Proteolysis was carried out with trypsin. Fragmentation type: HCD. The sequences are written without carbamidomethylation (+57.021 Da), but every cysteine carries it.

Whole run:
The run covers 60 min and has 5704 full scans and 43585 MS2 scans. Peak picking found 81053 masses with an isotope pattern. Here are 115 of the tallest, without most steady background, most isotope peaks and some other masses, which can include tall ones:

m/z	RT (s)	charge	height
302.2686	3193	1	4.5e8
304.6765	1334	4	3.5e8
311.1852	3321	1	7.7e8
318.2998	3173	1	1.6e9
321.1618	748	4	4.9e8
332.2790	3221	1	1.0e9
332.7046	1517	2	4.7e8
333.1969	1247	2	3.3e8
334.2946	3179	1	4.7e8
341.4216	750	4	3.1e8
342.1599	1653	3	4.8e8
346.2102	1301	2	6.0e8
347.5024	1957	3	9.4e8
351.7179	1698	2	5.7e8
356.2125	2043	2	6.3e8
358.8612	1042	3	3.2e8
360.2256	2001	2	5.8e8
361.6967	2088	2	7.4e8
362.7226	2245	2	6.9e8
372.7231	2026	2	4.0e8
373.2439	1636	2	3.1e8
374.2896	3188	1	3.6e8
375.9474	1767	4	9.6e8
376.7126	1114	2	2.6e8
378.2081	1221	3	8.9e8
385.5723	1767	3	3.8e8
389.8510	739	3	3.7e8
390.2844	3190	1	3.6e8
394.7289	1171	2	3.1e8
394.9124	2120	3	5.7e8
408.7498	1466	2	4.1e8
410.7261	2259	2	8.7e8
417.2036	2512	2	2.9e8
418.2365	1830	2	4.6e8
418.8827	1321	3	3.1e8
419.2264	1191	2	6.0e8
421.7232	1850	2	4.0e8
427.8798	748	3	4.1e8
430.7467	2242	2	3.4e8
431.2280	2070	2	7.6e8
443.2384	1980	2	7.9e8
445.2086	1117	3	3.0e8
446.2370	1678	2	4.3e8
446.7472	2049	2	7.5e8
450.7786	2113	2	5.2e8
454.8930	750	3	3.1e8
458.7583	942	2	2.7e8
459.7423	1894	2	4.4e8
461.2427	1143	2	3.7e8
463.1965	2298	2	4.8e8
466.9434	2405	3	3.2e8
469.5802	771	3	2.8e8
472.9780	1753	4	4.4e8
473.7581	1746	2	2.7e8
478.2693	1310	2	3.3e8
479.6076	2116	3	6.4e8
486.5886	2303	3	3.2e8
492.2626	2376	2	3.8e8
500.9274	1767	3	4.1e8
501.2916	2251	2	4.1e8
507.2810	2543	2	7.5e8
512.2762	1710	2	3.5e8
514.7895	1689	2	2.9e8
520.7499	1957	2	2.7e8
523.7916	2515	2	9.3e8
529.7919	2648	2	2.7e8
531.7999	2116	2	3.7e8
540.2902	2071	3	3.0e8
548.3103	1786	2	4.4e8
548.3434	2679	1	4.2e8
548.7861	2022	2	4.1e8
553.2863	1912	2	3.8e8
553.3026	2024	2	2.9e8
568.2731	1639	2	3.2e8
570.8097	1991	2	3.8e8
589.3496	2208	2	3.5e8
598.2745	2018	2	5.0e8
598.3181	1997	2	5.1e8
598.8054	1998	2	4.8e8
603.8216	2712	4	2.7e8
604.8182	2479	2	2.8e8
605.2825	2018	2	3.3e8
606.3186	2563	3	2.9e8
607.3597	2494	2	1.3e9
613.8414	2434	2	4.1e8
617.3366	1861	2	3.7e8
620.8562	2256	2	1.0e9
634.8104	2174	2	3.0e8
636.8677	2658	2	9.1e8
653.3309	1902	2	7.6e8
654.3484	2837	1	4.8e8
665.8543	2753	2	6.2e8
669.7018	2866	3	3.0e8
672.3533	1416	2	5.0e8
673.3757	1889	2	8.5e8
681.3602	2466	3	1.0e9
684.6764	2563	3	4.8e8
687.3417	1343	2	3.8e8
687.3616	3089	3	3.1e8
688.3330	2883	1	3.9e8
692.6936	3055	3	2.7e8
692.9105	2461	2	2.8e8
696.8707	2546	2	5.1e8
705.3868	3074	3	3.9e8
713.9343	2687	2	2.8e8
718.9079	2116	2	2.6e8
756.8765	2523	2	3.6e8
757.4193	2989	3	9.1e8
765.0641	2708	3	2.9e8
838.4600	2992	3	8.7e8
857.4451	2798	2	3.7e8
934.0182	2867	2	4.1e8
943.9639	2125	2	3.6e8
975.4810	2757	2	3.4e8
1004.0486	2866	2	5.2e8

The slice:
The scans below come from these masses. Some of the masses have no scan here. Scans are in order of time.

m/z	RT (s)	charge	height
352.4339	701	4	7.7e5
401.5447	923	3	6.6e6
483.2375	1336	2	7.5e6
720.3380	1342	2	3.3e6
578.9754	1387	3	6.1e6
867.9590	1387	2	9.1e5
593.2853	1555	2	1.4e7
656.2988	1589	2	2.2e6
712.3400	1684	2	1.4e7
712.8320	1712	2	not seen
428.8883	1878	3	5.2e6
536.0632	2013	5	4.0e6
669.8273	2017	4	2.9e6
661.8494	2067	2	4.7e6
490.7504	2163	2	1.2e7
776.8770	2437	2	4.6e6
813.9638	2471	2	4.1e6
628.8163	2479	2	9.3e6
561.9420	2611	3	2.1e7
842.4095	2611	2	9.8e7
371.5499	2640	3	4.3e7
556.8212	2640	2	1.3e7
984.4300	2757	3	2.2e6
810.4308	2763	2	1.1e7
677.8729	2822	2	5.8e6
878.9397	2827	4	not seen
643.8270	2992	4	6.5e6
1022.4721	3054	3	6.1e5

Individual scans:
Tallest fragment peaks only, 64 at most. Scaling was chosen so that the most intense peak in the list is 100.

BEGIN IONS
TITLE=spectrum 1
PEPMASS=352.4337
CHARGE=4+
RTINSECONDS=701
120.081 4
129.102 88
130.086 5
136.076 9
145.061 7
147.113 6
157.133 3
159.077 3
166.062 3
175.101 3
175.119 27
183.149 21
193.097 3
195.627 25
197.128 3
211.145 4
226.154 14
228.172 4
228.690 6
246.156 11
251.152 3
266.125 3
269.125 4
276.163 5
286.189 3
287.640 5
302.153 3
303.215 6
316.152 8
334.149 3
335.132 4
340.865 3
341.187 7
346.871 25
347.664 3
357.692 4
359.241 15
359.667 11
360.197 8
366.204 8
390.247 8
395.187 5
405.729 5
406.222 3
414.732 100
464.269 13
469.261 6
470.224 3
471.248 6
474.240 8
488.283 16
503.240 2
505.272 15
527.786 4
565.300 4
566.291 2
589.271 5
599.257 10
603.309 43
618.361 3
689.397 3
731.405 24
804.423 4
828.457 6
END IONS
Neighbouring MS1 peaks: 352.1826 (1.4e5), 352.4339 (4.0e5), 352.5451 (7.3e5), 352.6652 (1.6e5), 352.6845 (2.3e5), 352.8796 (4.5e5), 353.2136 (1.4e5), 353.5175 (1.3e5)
Peptide: SGAHIHDAIDSKR
How sure: 99%
Marked peaks: b2 = 145.061, y1 = 175.119, y3++ = 195.627, internal GAH = 266.125, y2-NH3 = 286.189, b6++ = 302.153, y2 = 303.215, internal IDS = 316.152, b7++ = 359.667, y3 = 390.247, b8++ = 395.187, y8++ = 471.248, internal HIHD = 503.240, y4 = 505.272, y9++ = 527.786, y5 = 618.361, y6 = 689.397, y7 = 804.423

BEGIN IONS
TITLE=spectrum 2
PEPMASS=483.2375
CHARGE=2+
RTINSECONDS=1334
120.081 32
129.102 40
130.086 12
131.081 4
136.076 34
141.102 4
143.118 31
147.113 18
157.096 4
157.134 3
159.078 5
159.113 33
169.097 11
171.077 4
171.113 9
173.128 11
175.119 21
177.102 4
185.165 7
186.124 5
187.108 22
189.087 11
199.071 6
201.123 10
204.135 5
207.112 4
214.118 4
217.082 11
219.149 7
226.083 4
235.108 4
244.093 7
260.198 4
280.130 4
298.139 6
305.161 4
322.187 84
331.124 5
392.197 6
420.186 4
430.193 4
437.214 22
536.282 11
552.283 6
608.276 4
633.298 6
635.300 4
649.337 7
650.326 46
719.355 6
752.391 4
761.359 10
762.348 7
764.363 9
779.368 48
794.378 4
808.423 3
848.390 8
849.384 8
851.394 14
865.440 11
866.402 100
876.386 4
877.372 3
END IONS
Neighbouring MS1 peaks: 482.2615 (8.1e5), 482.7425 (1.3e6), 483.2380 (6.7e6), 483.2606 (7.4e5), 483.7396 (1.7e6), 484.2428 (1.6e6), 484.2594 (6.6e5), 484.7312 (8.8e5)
Peptide: LSDGSLGMGK via the M+1 peak
How sure: 90%
Marked peaks: y1-H2O = 129.102, y1-NH3 = 130.086, y1 = 147.113, a2 = 173.128, y2-H2O = 186.124, y2-NH3 = 187.108, b2 = 201.123, y2 = 204.135, b3-H2O = 298.139, y4 = 392.197, y7 = 649.337, b8 = 761.359, y8 = 764.363, y9 = 851.394

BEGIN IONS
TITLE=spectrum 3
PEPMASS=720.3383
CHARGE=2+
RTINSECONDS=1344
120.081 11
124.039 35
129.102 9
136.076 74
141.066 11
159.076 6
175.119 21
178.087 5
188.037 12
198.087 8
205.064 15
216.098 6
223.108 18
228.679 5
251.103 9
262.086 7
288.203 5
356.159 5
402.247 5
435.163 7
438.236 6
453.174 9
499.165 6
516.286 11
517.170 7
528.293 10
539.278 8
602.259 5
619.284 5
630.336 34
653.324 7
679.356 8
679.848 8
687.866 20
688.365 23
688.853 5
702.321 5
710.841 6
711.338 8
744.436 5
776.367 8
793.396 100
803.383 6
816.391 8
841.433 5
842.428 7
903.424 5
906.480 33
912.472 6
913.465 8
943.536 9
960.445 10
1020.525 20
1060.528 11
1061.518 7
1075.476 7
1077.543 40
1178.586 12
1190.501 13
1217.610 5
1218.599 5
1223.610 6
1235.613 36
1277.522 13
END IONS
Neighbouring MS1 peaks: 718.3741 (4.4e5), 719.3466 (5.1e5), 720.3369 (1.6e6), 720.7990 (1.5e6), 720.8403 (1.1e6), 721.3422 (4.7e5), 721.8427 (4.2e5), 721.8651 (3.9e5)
Peptide: GM[+15.9949]GTGNIYNNNLR
How sure: 99%
Marked peaks: imm. Y = 136.076, b2-CH4SO = 141.066, internal GT = 159.076, y1 = 175.119, b3-CH4SO = 198.087, b2 = 205.064, internal GTG = 216.098, b3 = 262.086, y2 = 288.203, b5-CH4SO = 356.159, y3 = 402.247, y4 = 516.286, b6-NH3 = 517.170, y9++ = 539.278, y5 = 630.336, p-H2O++ = 711.338, y6-NH3 = 776.367, y6 = 793.396, y7 = 906.480, y8 = 1020.525, y9-NH3 = 1060.528, y9 = 1077.543, y10 = 1178.586, y11-H2O = 1217.610, y11-NH3 = 1218.599, y11 = 1235.613

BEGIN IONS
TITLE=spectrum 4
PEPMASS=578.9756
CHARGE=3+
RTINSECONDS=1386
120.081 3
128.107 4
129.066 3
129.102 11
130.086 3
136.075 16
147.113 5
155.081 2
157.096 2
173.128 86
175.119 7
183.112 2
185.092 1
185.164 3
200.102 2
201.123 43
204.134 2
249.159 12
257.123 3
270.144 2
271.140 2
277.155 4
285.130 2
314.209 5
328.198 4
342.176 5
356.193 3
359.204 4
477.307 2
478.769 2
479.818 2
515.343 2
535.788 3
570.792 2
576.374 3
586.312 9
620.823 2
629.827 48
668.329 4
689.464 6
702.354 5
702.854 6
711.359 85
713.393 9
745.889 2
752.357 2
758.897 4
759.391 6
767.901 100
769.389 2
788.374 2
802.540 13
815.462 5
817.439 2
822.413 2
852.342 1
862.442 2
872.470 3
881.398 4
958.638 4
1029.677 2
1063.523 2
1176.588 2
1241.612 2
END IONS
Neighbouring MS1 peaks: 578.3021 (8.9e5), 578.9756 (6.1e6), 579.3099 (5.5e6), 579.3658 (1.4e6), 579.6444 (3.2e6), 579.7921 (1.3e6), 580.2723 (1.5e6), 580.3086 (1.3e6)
Peptide: TVIYSTNSRPTGVPSR
How sure: 99%
Marked peaks: internal GV-CO = 129.102, imm. Y = 136.075, internal GV = 157.096, a2 = 173.128, y1 = 175.119, b2-H2O = 183.112, internal PS = 185.092, b2 = 201.123, internal IY-CO = 249.159, internal IY = 277.155, b3 = 314.209, y3-NH3 = 342.176, y3 = 359.204, y9++ = 478.769, y10++ = 535.788, y11++ = 586.312, y12-H2O++ = 620.823, y12++ = 629.827, y13-H2O++ = 702.354, y13-H2O++ 13C = 702.854, y13++ = 711.359, y7 = 713.393, y14-H2O++ = 758.897, y14-NH3++ = 759.391, y14++ = 767.901, y15++ = 817.439, y12-NH3 = 1241.612

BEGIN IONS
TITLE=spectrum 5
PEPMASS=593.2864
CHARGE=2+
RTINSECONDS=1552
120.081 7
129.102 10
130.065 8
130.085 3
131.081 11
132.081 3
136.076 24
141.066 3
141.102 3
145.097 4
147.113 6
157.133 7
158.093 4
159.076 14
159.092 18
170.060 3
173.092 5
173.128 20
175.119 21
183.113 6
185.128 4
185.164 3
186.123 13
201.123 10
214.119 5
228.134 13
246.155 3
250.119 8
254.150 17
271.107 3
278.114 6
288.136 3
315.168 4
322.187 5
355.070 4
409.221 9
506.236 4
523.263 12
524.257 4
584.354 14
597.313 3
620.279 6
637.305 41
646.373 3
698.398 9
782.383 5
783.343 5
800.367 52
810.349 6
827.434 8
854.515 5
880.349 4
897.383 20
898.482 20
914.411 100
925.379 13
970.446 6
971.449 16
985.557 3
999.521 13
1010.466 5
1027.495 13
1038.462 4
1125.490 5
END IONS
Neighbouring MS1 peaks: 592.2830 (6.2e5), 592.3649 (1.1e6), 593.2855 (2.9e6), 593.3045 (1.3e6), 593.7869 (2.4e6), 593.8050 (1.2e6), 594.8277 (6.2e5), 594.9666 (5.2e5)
Peptide: ASINYNNSFR
How sure: 99%
Marked peaks: imm. F = 120.081, a2 = 131.081, imm. Y = 136.076, b2-H2O = 141.066, y1-NH3 = 158.093, b2 = 159.076, internal SI-CO = 173.128, y1 = 175.119, internal SI-H2O = 183.113, internal SI = 201.123, internal IN = 228.134, internal NY-CO = 250.119, b3-H2O = 254.150, internal NY = 278.114, internal SIN = 315.168, y2 = 322.187, y3 = 409.221, y4-NH3 = 506.236, y4 = 523.263, y5-NH3 = 620.279, y5 = 637.305, y6-NH3 = 783.343, y6 = 800.367, y7-NH3 = 897.383, y7 = 914.411, y8-NH3 = 1010.466, y8 = 1027.495

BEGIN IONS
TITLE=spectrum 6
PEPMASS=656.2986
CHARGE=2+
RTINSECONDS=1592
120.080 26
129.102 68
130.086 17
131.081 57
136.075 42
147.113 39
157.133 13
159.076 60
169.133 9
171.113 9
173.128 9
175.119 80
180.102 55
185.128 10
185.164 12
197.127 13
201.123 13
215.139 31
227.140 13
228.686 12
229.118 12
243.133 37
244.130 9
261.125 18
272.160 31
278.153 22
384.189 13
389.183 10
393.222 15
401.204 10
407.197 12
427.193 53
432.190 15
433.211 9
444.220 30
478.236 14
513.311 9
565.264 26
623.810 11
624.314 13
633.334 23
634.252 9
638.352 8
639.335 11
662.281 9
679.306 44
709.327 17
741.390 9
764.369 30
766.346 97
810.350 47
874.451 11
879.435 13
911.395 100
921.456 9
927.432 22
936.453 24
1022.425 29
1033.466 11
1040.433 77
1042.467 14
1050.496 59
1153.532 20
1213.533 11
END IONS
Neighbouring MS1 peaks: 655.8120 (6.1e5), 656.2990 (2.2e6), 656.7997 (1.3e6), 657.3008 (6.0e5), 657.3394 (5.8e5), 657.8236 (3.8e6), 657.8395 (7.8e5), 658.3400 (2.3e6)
Peptide: SALETMNSAEMK
How sure: 99%
Marked peaks: y1-H2O = 129.102, y1-NH3 = 130.086, a2 = 131.081, y1 = 147.113, b2 = 159.076, y2-NH3 = 261.125, b3 = 272.160, y2 = 278.153, y3-H2O = 389.183, b4 = 401.204, y3 = 407.197, y4 = 478.236, y5 = 565.264, y6-NH3 = 662.281, y6 = 679.306, y7 = 810.350, y8 = 911.395, y9-H2O = 1022.425, y9 = 1040.433, y10 = 1153.532

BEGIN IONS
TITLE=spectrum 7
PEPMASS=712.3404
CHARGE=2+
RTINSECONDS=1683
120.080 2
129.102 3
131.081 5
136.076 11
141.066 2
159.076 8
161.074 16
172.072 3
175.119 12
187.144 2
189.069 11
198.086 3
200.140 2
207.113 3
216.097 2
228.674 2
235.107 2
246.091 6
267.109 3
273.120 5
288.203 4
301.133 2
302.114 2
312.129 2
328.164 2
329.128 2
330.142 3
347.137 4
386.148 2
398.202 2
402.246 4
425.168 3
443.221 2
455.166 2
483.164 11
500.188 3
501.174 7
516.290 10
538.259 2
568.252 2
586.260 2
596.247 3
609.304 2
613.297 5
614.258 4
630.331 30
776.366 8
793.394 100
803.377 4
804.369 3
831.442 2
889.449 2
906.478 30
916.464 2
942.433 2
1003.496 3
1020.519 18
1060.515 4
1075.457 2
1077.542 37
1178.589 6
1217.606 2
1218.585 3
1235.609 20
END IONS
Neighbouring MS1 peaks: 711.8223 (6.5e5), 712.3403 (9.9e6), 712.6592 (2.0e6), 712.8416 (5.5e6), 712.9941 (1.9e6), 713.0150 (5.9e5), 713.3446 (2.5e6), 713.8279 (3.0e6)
Against scan 3, this peptide measures about 16.00 Da lighter. Recurring here: that scan's y4, y5, y6, y7, y8, y9, y10 and y11. Shifted by that mass: scan 3's b2 to 189.069, b3 to 246.091.
Peptide: GMGTGNIYNNNLR
How sure: 99%
Marked peaks: internal GT-CO = 131.081, imm. Y = 136.076, internal GT-H2O = 141.066, internal GT = 159.076, a2 = 161.074, internal GN = 172.072, y1 = 175.119, b2 = 189.069, internal GTG-H2O = 198.086, internal GTG = 216.097, b3 = 246.091, internal TGN = 273.120, y2 = 288.203, b4-H2O = 329.128, internal GTGN = 330.142, b4 = 347.137, b5-H2O = 386.148, y3 = 402.246, b6-H2O = 500.188, b6-NH3 = 501.174, y4 = 516.290, y11-H2O++ = 609.304, b7-NH3 = 614.258, y5 = 630.331, y6-NH3 = 776.366, y6 = 793.394, y7-NH3 = 889.449, y7 = 906.478, y8-NH3 = 1003.496, y8 = 1020.519, y9-NH3 = 1060.515, y9 = 1077.542, y10 = 1178.589, y11-H2O = 1217.606, y11-NH3 = 1218.585, y11 = 1235.609

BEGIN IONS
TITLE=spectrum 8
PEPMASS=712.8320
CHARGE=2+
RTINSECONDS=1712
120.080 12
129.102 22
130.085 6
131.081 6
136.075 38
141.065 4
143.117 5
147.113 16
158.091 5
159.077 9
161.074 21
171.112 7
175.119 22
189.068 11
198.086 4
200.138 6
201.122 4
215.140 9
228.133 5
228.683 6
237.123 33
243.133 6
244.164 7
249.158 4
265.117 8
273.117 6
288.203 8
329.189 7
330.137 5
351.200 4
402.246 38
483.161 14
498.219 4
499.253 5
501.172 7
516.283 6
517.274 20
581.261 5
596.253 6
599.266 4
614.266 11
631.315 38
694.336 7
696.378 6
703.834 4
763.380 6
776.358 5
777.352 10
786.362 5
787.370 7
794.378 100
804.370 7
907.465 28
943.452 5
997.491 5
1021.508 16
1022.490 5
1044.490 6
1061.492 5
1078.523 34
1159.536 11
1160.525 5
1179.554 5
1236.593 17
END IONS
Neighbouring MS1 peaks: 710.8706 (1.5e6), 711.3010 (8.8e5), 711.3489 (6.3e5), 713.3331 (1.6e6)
Relative to scan 7, the neutral mass is about 0.98 Da heavier. The peaks in common include that scan's b2, y1, y2 and y3. Moved by the same mass: scan 7's y4 to 517.274, y5 to 631.315, y6 to 794.378, y7 to 907.465, y8 to 1021.508.
Peptide: GMGTGNIYNN[+0.9840]NLR
How sure: 90%
Alternative assignments: GMGTGNIYNNN[+0.9840]LR - 5%
Marked peaks (top candidate): internal GT-CO = 131.081, imm. Y = 136.075, internal GT-H2O = 141.065, y1-NH3 = 158.091, internal GT = 159.077, a2 = 161.074, y1 = 175.119, b2 = 189.068, internal NI-CO = 200.138, internal NI = 228.133, internal TGN = 273.117, y2 = 288.203, internal GTGN = 330.137, y3 = 402.246, b6-NH3 = 501.172, y4 = 517.274, b7-NH3 = 614.266, y5 = 631.315, p-H2O++ = 703.834, y6-NH3 = 777.352, y6 = 794.378, y7 = 907.465, y8 = 1021.508, y9-NH3 = 1061.492, y9 = 1078.523, y11 = 1236.593

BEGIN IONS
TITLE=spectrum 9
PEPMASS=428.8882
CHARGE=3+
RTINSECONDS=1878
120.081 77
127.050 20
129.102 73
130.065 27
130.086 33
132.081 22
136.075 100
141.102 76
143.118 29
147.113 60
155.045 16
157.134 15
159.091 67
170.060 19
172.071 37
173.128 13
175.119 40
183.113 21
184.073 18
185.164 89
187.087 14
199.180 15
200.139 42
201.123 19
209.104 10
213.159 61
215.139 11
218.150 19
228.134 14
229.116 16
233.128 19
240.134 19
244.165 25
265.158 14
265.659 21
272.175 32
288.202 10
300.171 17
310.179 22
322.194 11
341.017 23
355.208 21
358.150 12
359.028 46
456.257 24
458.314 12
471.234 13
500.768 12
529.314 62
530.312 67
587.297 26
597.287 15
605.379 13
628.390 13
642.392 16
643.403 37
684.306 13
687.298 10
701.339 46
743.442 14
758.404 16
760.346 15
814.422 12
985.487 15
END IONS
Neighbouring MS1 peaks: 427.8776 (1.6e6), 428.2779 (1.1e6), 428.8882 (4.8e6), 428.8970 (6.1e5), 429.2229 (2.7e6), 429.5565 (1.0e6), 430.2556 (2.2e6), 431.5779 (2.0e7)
Peptide: LWGNINMTHAK
How sure: 99%
Marked peaks: y1-H2O = 129.102, y1-NH3 = 130.086, y1 = 147.113, imm. W = 159.091, y2-H2O = 200.139, y2-NH3 = 201.123, y2 = 218.150, a2 = 272.175, b2 = 300.171, y3 = 355.208, internal WGN = 358.150, y4 = 456.257, b4 = 471.234, y5 = 587.297, y6-NH3 = 684.306, y6 = 701.339, y7 = 814.422, y9 = 985.487

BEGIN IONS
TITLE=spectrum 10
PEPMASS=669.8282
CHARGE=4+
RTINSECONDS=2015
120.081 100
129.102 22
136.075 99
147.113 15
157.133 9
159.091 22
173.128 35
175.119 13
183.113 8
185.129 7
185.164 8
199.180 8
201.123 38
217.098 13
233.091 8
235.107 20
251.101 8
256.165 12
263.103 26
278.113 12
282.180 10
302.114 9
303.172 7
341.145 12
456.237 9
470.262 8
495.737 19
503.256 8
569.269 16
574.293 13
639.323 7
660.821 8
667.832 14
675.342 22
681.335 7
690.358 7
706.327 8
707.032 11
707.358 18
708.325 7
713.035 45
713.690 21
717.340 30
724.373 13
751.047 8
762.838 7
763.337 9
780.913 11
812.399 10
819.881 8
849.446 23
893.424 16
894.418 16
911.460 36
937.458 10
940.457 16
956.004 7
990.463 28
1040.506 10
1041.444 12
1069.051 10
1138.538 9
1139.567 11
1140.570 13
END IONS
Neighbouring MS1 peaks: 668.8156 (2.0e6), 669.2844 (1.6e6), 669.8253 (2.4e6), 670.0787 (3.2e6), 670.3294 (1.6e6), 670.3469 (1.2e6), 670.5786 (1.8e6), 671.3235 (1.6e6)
Peptide: FDYNPENVHLIGHSLGAHTAAEAGR
How sure: 99%
Marked peaks: imm. F = 120.081, imm. Y = 136.075, internal SL-CO = 173.128, y1 = 175.119, internal SL-H2O = 183.113, internal SL = 201.123, a2 = 235.107, b2 = 263.103, internal YN = 278.113, internal NPE = 341.145, y5 = 503.256, y6 = 574.293, y13++ = 639.323, y14++ = 667.832, y7 = 675.342, internal PENVHL = 690.358, y21+++ = 713.035, y15++ = 724.373, y22+++ = 751.047, y16++ = 780.913, y8 = 812.399, y17++ = 849.446, y10 = 940.457, y19++ = 956.004, y21++ = 1069.051, y12 = 1140.570

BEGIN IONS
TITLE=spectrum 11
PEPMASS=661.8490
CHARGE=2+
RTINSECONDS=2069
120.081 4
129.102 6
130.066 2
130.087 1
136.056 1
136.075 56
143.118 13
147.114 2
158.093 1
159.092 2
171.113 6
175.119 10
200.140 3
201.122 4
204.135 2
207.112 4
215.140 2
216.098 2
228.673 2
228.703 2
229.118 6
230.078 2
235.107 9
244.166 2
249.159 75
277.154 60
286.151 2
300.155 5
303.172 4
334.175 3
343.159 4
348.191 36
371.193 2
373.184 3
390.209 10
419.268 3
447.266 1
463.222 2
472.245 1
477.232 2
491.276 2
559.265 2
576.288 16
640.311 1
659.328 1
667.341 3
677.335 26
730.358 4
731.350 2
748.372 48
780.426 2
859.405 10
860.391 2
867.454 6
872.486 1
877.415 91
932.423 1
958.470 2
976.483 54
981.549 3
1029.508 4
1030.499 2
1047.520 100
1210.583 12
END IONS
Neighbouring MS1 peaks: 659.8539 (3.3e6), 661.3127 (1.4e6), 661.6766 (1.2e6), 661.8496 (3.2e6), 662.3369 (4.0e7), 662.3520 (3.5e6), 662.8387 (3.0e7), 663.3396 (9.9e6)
Peptide: LDNLSLSYNVGK
How sure: 90%
Marked peaks: y1-H2O = 129.102, y1-NH3 = 130.087, imm. Y = 136.075, y1 = 147.114, a2 = 201.122, y2 = 204.135, b2 = 229.118, y6++ = 334.175, b3 = 343.159, y6 = 667.341, y7 = 780.426, y8 = 867.454

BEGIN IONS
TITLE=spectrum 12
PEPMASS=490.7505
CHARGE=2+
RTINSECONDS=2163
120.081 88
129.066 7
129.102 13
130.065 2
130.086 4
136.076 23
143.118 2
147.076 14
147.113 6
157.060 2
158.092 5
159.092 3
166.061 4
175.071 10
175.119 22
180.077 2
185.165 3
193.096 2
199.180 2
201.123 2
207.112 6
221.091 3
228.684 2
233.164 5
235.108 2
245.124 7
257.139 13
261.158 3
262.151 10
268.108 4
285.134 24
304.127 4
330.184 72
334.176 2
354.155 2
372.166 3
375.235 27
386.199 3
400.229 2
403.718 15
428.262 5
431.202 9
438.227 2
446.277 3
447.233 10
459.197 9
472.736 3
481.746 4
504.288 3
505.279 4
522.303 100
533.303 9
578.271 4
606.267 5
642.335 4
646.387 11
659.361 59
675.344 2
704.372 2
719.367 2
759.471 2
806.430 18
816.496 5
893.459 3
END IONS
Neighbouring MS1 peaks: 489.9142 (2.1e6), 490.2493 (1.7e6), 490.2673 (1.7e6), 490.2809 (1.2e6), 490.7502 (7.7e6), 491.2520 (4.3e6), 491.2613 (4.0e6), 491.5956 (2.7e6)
Peptide: SSFHFLSR
How sure: 99%
Marked peaks: imm. F = 120.081, a2 = 147.076, b2-H2O = 157.060, y1-NH3 = 158.092, b2 = 175.071, y1 = 175.119, internal LS = 201.123, internal SF-CO = 207.112, internal FL-CO = 233.164, internal SF = 235.108, y2-NH3 = 245.124, internal FH-CO = 257.139, internal FL = 261.158, y2 = 262.151, internal FH = 285.134, b3-H2O = 304.127, y5++ = 330.184, internal SFH-H2O = 354.155, internal SFH = 372.166, y3 = 375.235, y6++ = 403.718, a4 = 431.202, y7-H2O++ = 438.227, y7++ = 447.233, b4 = 459.197, p-H2O++ = 481.746, y4-H2O = 504.288, y4-NH3 = 505.279, y4 = 522.303, a5 = 578.271, b5 = 606.267, y5-NH3 = 642.335, y5 = 659.361, y6 = 806.430, y7 = 893.459

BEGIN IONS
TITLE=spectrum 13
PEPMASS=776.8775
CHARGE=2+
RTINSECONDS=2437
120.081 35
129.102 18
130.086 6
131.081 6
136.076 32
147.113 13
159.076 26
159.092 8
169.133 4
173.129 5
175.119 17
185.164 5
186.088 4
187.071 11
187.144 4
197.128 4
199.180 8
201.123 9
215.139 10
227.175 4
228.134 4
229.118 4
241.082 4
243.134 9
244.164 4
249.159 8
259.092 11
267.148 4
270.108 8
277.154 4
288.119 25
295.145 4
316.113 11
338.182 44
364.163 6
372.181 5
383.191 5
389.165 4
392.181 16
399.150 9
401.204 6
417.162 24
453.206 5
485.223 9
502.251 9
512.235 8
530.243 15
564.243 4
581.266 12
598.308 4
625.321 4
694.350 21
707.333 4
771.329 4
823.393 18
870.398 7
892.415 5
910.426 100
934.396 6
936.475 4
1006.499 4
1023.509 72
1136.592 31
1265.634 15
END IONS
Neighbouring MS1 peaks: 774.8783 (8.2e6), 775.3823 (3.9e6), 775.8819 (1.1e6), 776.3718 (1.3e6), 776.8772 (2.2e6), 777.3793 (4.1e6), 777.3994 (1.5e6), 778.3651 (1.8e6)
Peptide: TGEELLSEIQDYR
How sure: 99%
Marked peaks: a2 = 131.081, imm. Y = 136.076, b2 = 159.076, internal LS-CO = 173.129, y1 = 175.119, internal GE = 187.071, internal LL-CO = 199.180, internal LS = 201.123, internal EL-CO = 215.139, internal LL = 227.175, internal EE-H2O = 241.082, internal EL = 243.134, internal EE = 259.092, b3-H2O = 270.108, b3 = 288.119, internal GEE = 316.113, y2 = 338.182, a4 = 389.165, b4-H2O = 399.150, b4 = 417.162, y3 = 453.206, a5 = 502.251, b5-H2O = 512.235, b5 = 530.243, y4-NH3 = 564.243, y4 = 581.266, b6-H2O = 625.321, y5 = 694.350, y6 = 823.393, y7-H2O = 892.415, y7 = 910.426, y8 = 1023.509, y9 = 1136.592, y10 = 1265.634

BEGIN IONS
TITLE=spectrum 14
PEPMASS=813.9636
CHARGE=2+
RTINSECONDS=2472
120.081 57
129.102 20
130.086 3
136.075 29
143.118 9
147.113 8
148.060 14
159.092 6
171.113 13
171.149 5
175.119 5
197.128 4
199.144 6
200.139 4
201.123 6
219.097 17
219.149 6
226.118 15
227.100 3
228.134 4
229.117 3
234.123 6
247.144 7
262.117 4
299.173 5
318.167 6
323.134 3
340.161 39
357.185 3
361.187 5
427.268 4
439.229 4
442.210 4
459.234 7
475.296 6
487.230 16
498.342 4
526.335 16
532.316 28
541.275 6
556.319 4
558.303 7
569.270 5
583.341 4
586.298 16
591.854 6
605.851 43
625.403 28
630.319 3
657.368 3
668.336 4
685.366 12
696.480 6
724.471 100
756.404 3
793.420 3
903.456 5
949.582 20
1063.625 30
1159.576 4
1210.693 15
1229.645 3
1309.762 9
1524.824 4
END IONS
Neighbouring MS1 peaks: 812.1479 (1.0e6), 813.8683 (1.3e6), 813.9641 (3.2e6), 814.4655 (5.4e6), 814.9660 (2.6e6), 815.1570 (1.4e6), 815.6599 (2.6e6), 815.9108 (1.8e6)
Peptide: KGQLVVVPQNFVVAE
How sure: 99%
Marked peaks: imm. F = 120.081, internal VA-CO = 143.118, y1 = 148.060, internal VA = 171.113, internal VV-CO = 171.149, internal VP = 197.128, internal VV = 199.144, y2 = 219.097, internal FV-CO = 219.149, internal PQ = 226.118, internal NF-CO = 234.123, internal FV = 247.144, internal NF = 262.117, internal GQL = 299.173, y3 = 318.167, internal PQN = 340.161, internal NFV = 361.187, b4 = 427.268, internal VPQN = 439.229, b9++ = 475.296, internal PQNF = 487.230, a5 = 498.342, b5 = 526.335, b10++ = 532.316, internal PQNFV = 586.298, b11++ = 605.851, b6 = 625.403, internal PQNFVV = 685.366, a7 = 696.480, b7 = 724.471, y8 = 903.456, b9 = 949.582, b10 = 1063.625, b11 = 1210.693, b12 = 1309.762

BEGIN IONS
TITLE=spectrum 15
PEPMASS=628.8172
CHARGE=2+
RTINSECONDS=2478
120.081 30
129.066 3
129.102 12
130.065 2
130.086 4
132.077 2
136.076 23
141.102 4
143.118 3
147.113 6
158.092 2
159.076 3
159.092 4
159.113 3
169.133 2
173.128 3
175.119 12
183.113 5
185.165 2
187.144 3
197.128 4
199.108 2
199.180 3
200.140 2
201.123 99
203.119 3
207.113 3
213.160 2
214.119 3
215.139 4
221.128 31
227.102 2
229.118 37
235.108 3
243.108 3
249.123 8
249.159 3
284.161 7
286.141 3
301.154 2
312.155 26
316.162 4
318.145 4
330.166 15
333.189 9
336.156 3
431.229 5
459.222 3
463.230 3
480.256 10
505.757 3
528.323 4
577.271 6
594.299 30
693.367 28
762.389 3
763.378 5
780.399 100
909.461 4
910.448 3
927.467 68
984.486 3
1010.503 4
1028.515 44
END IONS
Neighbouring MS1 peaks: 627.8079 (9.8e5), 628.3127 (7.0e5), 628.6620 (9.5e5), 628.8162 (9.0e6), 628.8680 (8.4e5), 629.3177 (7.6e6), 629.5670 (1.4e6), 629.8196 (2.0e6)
Peptide: DLTFSVNFGTR
How sure: 99%
Marked peaks: imm. F = 120.081, y1-NH3 = 158.092, internal GT = 159.076, y1 = 175.119, internal LT-CO = 187.144, internal LT-H2O = 197.128, a2 = 201.123, internal FS-CO = 207.113, internal VN = 214.119, internal LT = 215.139, internal TF-CO = 221.128, b2 = 229.118, internal FS = 235.108, internal TF = 249.123, b3-H2O = 312.155, y3-NH3 = 316.162, internal TFS-H2O = 318.145, b3 = 330.166, y3 = 333.189, internal TFS = 336.156, b4-H2O = 459.222, y4-NH3 = 463.230, y4 = 480.256, y9-H2O++ = 505.757, y5-NH3 = 577.271, y5 = 594.299, y6 = 693.367, y7-H2O = 762.389, y7-NH3 = 763.378, y7 = 780.399, y8-H2O = 909.461, y8-NH3 = 910.448, y8 = 927.467, y9-H2O = 1010.503, y9 = 1028.515

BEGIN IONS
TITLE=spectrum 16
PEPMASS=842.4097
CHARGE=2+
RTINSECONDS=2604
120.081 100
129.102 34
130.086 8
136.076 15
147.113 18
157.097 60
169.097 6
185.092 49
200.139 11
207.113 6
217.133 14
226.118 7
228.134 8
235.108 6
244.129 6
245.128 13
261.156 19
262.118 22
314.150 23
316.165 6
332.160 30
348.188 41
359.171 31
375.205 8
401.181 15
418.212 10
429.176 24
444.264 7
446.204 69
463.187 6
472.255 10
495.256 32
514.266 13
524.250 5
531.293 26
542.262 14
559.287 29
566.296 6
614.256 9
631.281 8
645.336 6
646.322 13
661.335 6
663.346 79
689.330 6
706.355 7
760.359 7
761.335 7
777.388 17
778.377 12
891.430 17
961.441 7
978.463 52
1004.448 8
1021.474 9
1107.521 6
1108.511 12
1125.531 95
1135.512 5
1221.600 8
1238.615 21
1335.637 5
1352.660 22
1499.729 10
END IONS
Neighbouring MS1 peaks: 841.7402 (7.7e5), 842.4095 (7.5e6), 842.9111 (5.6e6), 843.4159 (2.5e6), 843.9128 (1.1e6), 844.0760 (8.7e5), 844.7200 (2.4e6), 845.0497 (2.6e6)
Peptide: SPFNIFSNNPAFSNK
How sure: 99%
Marked peaks: imm. F = 120.081, y1-H2O = 129.102, y1-NH3 = 130.086, y1 = 147.113, a2 = 157.097, internal PA = 169.097, b2 = 185.092, internal NI-CO = 200.139, internal FS-CO = 207.113, internal PF-CO = 217.133, internal NI = 228.134, internal FS = 235.108, y2-NH3 = 244.129, internal PF = 245.128, y2 = 261.156, internal FN = 262.118, b3-H2O = 314.150, internal PAF = 316.165, b3 = 332.160, y3 = 348.188, internal PFN = 359.171, internal FNI = 375.205, a4 = 418.212, b4-NH3 = 429.176, b4 = 446.204, internal PFNI = 472.255, y4 = 495.256, a5 = 531.293, b5-NH3 = 542.262, b5 = 559.287, y5 = 566.296, y6-H2O = 645.336, y6-NH3 = 646.322, y6 = 663.346, b6-NH3 = 689.330, b6 = 706.355, y7-NH3 = 760.359, y7 = 777.388, y8 = 891.430, y9-NH3 = 961.441, y9 = 978.463, b9-NH3 = 1004.448, b9 = 1021.474, y10-H2O = 1107.521, y10-NH3 = 1108.511, y10 = 1125.531, y11-NH3 = 1221.600, y11 = 1238.615, y12-NH3 = 1335.637, y12 = 1352.660, y13 = 1499.729

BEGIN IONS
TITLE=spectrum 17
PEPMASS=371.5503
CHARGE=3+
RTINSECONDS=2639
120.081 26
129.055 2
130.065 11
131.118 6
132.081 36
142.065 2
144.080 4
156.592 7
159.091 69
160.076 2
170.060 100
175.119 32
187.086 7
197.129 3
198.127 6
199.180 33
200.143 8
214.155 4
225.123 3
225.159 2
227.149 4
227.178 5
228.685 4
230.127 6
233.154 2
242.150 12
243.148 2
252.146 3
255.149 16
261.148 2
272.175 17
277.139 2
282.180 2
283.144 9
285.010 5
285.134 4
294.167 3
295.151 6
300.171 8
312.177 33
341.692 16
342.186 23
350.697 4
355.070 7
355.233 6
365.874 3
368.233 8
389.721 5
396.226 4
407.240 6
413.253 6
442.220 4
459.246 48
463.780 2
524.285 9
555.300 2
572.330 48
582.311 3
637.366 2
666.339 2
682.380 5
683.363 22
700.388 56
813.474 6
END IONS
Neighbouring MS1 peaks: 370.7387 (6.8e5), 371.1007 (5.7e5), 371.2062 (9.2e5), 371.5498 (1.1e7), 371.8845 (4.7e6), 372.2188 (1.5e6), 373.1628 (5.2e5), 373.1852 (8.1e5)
Peptide: WLIQLFHR
How sure: 99%
Marked peaks: imm. F = 120.081, y2++ = 156.592, imm. W = 159.091, y1 = 175.119, internal IQ-CO = 214.155, y3++ = 230.127, internal IQ = 242.150, a2 = 272.175, internal FH = 285.134, y2-H2O = 294.167, y2-NH3 = 295.151, b2 = 300.171, y2 = 312.177, y5-NH3++ = 342.186, y5++ = 350.697, internal LIQ = 355.233, p-NH3+++ = 365.874, y6++ = 407.240, b3 = 413.253, y3-NH3 = 442.220, y3 = 459.246, y7++ = 463.780, b4-NH3 = 524.285, y4-NH3 = 555.300, y4 = 572.330, b5-NH3 = 637.366, y5-NH3 = 683.363, y5 = 700.388, y6 = 813.474

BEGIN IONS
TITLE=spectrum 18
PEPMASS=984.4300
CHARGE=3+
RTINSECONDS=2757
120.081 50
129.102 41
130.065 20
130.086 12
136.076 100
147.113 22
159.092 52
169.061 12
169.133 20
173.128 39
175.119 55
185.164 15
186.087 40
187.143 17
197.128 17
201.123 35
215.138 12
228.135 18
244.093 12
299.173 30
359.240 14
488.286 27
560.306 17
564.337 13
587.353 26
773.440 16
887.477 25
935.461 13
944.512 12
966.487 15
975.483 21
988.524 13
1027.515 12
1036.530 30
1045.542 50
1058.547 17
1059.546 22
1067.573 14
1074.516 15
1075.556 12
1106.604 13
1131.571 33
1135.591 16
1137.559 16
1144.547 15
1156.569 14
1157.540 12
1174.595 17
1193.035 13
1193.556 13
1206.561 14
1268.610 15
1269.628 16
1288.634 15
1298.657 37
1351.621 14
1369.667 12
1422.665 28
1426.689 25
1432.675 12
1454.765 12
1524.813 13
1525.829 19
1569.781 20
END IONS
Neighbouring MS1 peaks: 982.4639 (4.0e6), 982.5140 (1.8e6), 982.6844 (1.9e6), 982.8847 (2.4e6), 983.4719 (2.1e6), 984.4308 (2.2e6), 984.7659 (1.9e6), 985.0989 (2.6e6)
Peptide: SIMGEDLYNSYMDGSNEGTNWVEAIR
How sure: 90%
Marked peaks: imm. Y = 136.076, imm. W = 159.092, a2 = 173.128, y1 = 175.119, b2 = 201.123, y3 = 359.240, y4 = 488.286, y5 = 587.353, y6 = 773.440, y7 = 887.477, y8 = 988.524, y9-H2O = 1027.515, y9 = 1045.542, y10-H2O = 1156.569, y10-NH3 = 1157.540, y10 = 1174.595, y11 = 1288.634, y13 = 1432.675

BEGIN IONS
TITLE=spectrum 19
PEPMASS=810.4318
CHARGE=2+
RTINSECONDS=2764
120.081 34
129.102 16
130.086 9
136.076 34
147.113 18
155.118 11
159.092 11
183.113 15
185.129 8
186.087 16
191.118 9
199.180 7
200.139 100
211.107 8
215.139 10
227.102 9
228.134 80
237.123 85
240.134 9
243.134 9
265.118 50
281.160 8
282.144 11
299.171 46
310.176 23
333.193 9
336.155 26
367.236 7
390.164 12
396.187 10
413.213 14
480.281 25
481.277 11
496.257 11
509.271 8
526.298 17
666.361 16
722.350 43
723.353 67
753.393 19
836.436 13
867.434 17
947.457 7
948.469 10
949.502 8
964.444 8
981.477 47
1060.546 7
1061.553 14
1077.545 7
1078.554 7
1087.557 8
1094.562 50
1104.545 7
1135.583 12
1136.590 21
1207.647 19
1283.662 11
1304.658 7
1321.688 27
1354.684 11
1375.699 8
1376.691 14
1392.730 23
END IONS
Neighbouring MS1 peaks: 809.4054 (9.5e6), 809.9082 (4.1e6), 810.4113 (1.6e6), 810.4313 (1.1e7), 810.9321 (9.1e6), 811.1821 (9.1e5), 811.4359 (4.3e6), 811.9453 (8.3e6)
Peptide: NLANLLNNSWGLYK
How sure: 50%
Alternative assignments: NLANLLNSNWGLYK - 45%
Marked peaks (top candidate): y1-H2O = 129.102, y1-NH3 = 130.086, imm. Y = 136.076, y1 = 147.113, imm. W = 159.092, internal LA = 185.129, internal AN = 186.087, a2 = 200.139, b2-NH3 = 211.107, b2 = 228.134, b3-H2O = 281.160, b3-NH3 = 282.144, b3 = 299.171, y2 = 310.176, b4-NH3 = 396.187, b4 = 413.213, y4 = 480.281, b5-NH3 = 509.271, b5 = 526.298, y5 = 666.361, y6 = 753.393, y7 = 867.434, y8-NH3 = 964.444, y8 = 981.477, y9-NH3 = 1077.545, y9-NH3 13C = 1078.554, y9 = 1094.562, y10 = 1207.647, y11-NH3 = 1304.658, y11 = 1321.688, y12-NH3 = 1375.699, y12 = 1392.730

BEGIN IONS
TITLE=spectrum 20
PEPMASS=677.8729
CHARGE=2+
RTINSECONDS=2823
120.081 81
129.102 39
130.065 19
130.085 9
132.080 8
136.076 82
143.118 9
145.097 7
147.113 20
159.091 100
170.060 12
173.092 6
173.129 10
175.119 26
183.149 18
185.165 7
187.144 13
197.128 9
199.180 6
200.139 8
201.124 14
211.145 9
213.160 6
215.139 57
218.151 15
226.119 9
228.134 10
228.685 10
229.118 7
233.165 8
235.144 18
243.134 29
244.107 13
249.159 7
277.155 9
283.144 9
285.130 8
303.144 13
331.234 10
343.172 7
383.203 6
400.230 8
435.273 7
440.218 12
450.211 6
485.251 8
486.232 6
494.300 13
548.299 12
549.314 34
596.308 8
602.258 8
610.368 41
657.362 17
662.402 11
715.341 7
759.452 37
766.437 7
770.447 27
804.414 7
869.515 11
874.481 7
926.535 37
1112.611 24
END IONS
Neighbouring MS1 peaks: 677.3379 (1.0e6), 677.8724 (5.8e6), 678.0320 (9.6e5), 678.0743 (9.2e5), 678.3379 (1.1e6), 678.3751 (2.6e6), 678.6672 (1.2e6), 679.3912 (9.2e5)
Peptide: LEWGVLYYIAK
How sure: 99%
Marked peaks: y1-H2O = 129.102, y1-NH3 = 130.085, imm. Y = 136.076, y1 = 147.113, imm. W = 159.091, internal VL-CO = 185.165, y2-H2O = 200.139, y2-NH3 = 201.124, internal VL = 213.160, a2 = 215.139, y2 = 218.151, b2 = 243.134, internal WG = 244.107, internal LY-CO = 249.159, internal LY = 277.155, y3 = 331.234, internal LYY = 440.218, b4 = 486.232, y4 = 494.300, y9-NH3++ = 548.299, y5 = 657.362, y6 = 770.447, y7 = 869.515, y8 = 926.535, y9 = 1112.611

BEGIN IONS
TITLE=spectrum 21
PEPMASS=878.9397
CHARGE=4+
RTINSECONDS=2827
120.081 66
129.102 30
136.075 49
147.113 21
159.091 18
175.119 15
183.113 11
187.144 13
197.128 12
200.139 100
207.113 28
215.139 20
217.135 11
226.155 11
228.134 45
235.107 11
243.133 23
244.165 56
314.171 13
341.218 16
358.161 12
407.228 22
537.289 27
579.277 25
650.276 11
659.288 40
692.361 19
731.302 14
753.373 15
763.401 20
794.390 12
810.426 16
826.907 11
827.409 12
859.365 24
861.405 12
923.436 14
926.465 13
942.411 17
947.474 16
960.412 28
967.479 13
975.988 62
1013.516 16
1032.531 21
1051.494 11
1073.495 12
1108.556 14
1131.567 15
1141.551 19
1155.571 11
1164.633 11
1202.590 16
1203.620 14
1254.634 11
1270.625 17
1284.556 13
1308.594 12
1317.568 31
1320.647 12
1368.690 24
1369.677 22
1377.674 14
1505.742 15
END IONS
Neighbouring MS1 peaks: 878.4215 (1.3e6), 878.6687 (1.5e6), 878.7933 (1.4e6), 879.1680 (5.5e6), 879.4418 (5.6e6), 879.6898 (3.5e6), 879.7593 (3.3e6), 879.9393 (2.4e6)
Peptide: NILEAAFNTNYEEIEKVLLEQQEQEPQHR
How sure: 90%
Marked peaks: imm. F = 120.081, imm. Y = 136.075, y1 = 175.119, a2 = 200.139, b2 = 228.134, internal LEA = 314.171, b3 = 341.218, y4 = 537.289, y6 = 794.390, y7 = 923.436, y8 = 1051.494, y18++ = 1131.567, y10 = 1308.594, y21++ = 1320.647, y22++ = 1377.674

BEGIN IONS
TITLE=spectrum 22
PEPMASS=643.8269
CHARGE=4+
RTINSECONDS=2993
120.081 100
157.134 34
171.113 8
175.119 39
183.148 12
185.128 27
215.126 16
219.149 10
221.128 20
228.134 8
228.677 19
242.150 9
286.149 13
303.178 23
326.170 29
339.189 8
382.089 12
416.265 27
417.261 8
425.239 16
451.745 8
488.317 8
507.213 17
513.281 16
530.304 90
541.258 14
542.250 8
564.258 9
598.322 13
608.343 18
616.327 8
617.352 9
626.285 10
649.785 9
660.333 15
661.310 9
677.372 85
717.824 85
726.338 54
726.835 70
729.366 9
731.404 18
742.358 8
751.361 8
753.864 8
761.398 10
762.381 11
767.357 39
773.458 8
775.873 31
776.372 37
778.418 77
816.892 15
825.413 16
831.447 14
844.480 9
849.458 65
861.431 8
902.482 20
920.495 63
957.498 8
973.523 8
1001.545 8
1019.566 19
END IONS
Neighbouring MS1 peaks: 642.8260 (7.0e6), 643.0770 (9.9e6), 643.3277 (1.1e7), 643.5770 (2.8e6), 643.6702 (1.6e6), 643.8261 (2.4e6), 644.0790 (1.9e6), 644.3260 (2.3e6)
Peptide: no peptide assigned

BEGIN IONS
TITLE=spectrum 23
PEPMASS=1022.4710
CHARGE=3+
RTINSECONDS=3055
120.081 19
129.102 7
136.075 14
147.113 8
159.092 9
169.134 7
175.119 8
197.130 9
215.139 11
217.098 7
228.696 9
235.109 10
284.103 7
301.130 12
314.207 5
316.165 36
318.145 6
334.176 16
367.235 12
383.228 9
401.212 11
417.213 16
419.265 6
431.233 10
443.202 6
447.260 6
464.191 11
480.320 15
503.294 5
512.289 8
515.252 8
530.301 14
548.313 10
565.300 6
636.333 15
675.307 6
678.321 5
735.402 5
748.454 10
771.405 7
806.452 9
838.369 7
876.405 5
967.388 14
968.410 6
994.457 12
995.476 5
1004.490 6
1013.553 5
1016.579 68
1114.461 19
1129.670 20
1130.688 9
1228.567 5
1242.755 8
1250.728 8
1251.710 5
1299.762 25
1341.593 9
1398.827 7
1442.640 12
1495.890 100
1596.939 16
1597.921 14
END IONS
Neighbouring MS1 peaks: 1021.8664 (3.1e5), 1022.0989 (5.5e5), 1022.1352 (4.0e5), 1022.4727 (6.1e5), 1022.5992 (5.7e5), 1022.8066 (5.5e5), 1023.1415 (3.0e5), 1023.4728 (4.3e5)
Peptide: WNYVAPMVDATFNLTNLFCEYNPER via the M+1 peak
How sure: 90%
Marked peaks: imm. F = 120.081, imm. Y = 136.075, imm. W = 159.092, y1 = 175.119, b2-NH3 = 284.103, b2 = 301.130, y3 = 401.212, b3 = 464.191, y4 = 515.252, y5 = 678.321, y7 = 967.388, y8 = 1114.461, y10 = 1341.593, y11 = 1442.640

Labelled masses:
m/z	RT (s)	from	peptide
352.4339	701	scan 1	SGAHIHDAIDSKR
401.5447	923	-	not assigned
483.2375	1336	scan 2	LSDGSLGMGK via the M+1 peak
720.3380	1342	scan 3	GM[+15.9949]GTGNIYNNNLR
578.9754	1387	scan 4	TVIYSTNSRPTGVPSR
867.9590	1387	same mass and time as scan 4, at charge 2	TVIYSTNSRPTGVPSR
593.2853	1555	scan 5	ASINYNNSFR
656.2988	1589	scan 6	SALETMNSAEMK
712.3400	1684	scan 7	GMGTGNIYNNNLR
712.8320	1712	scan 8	GMGTGNIYNN[+0.9840]NLR (site uncertain)
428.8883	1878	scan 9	LWGNINMTHAK
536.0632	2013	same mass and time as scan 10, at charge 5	FDYNPENVHLIGHSLGAHTAAEAGR
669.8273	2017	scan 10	FDYNPENVHLIGHSLGAHTAAEAGR
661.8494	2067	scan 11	LDNLSLSYNVGK
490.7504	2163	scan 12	SSFHFLSR
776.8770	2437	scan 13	TGEELLSEIQDYR
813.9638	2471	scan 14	KGQLVVVPQNFVVAE
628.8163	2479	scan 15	DLTFSVNFGTR
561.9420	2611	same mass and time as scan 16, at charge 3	SPFNIFSNNPAFSNK
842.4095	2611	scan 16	SPFNIFSNNPAFSNK
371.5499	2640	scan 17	WLIQLFHR
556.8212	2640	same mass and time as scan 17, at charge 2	WLIQLFHR
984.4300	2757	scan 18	SIMGEDLYNSYMDGSNEGTNWVEAIR
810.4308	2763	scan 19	NLANLLNNSWGLYK (uncertain)
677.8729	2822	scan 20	LEWGVLYYIAK
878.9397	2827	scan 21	NILEAAFNTNYEEIEKVLLEQQEQEPQHR
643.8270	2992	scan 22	not assigned
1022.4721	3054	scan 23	WNYVAPMVDATFNLTNLFCEYNPER via the M+1 peak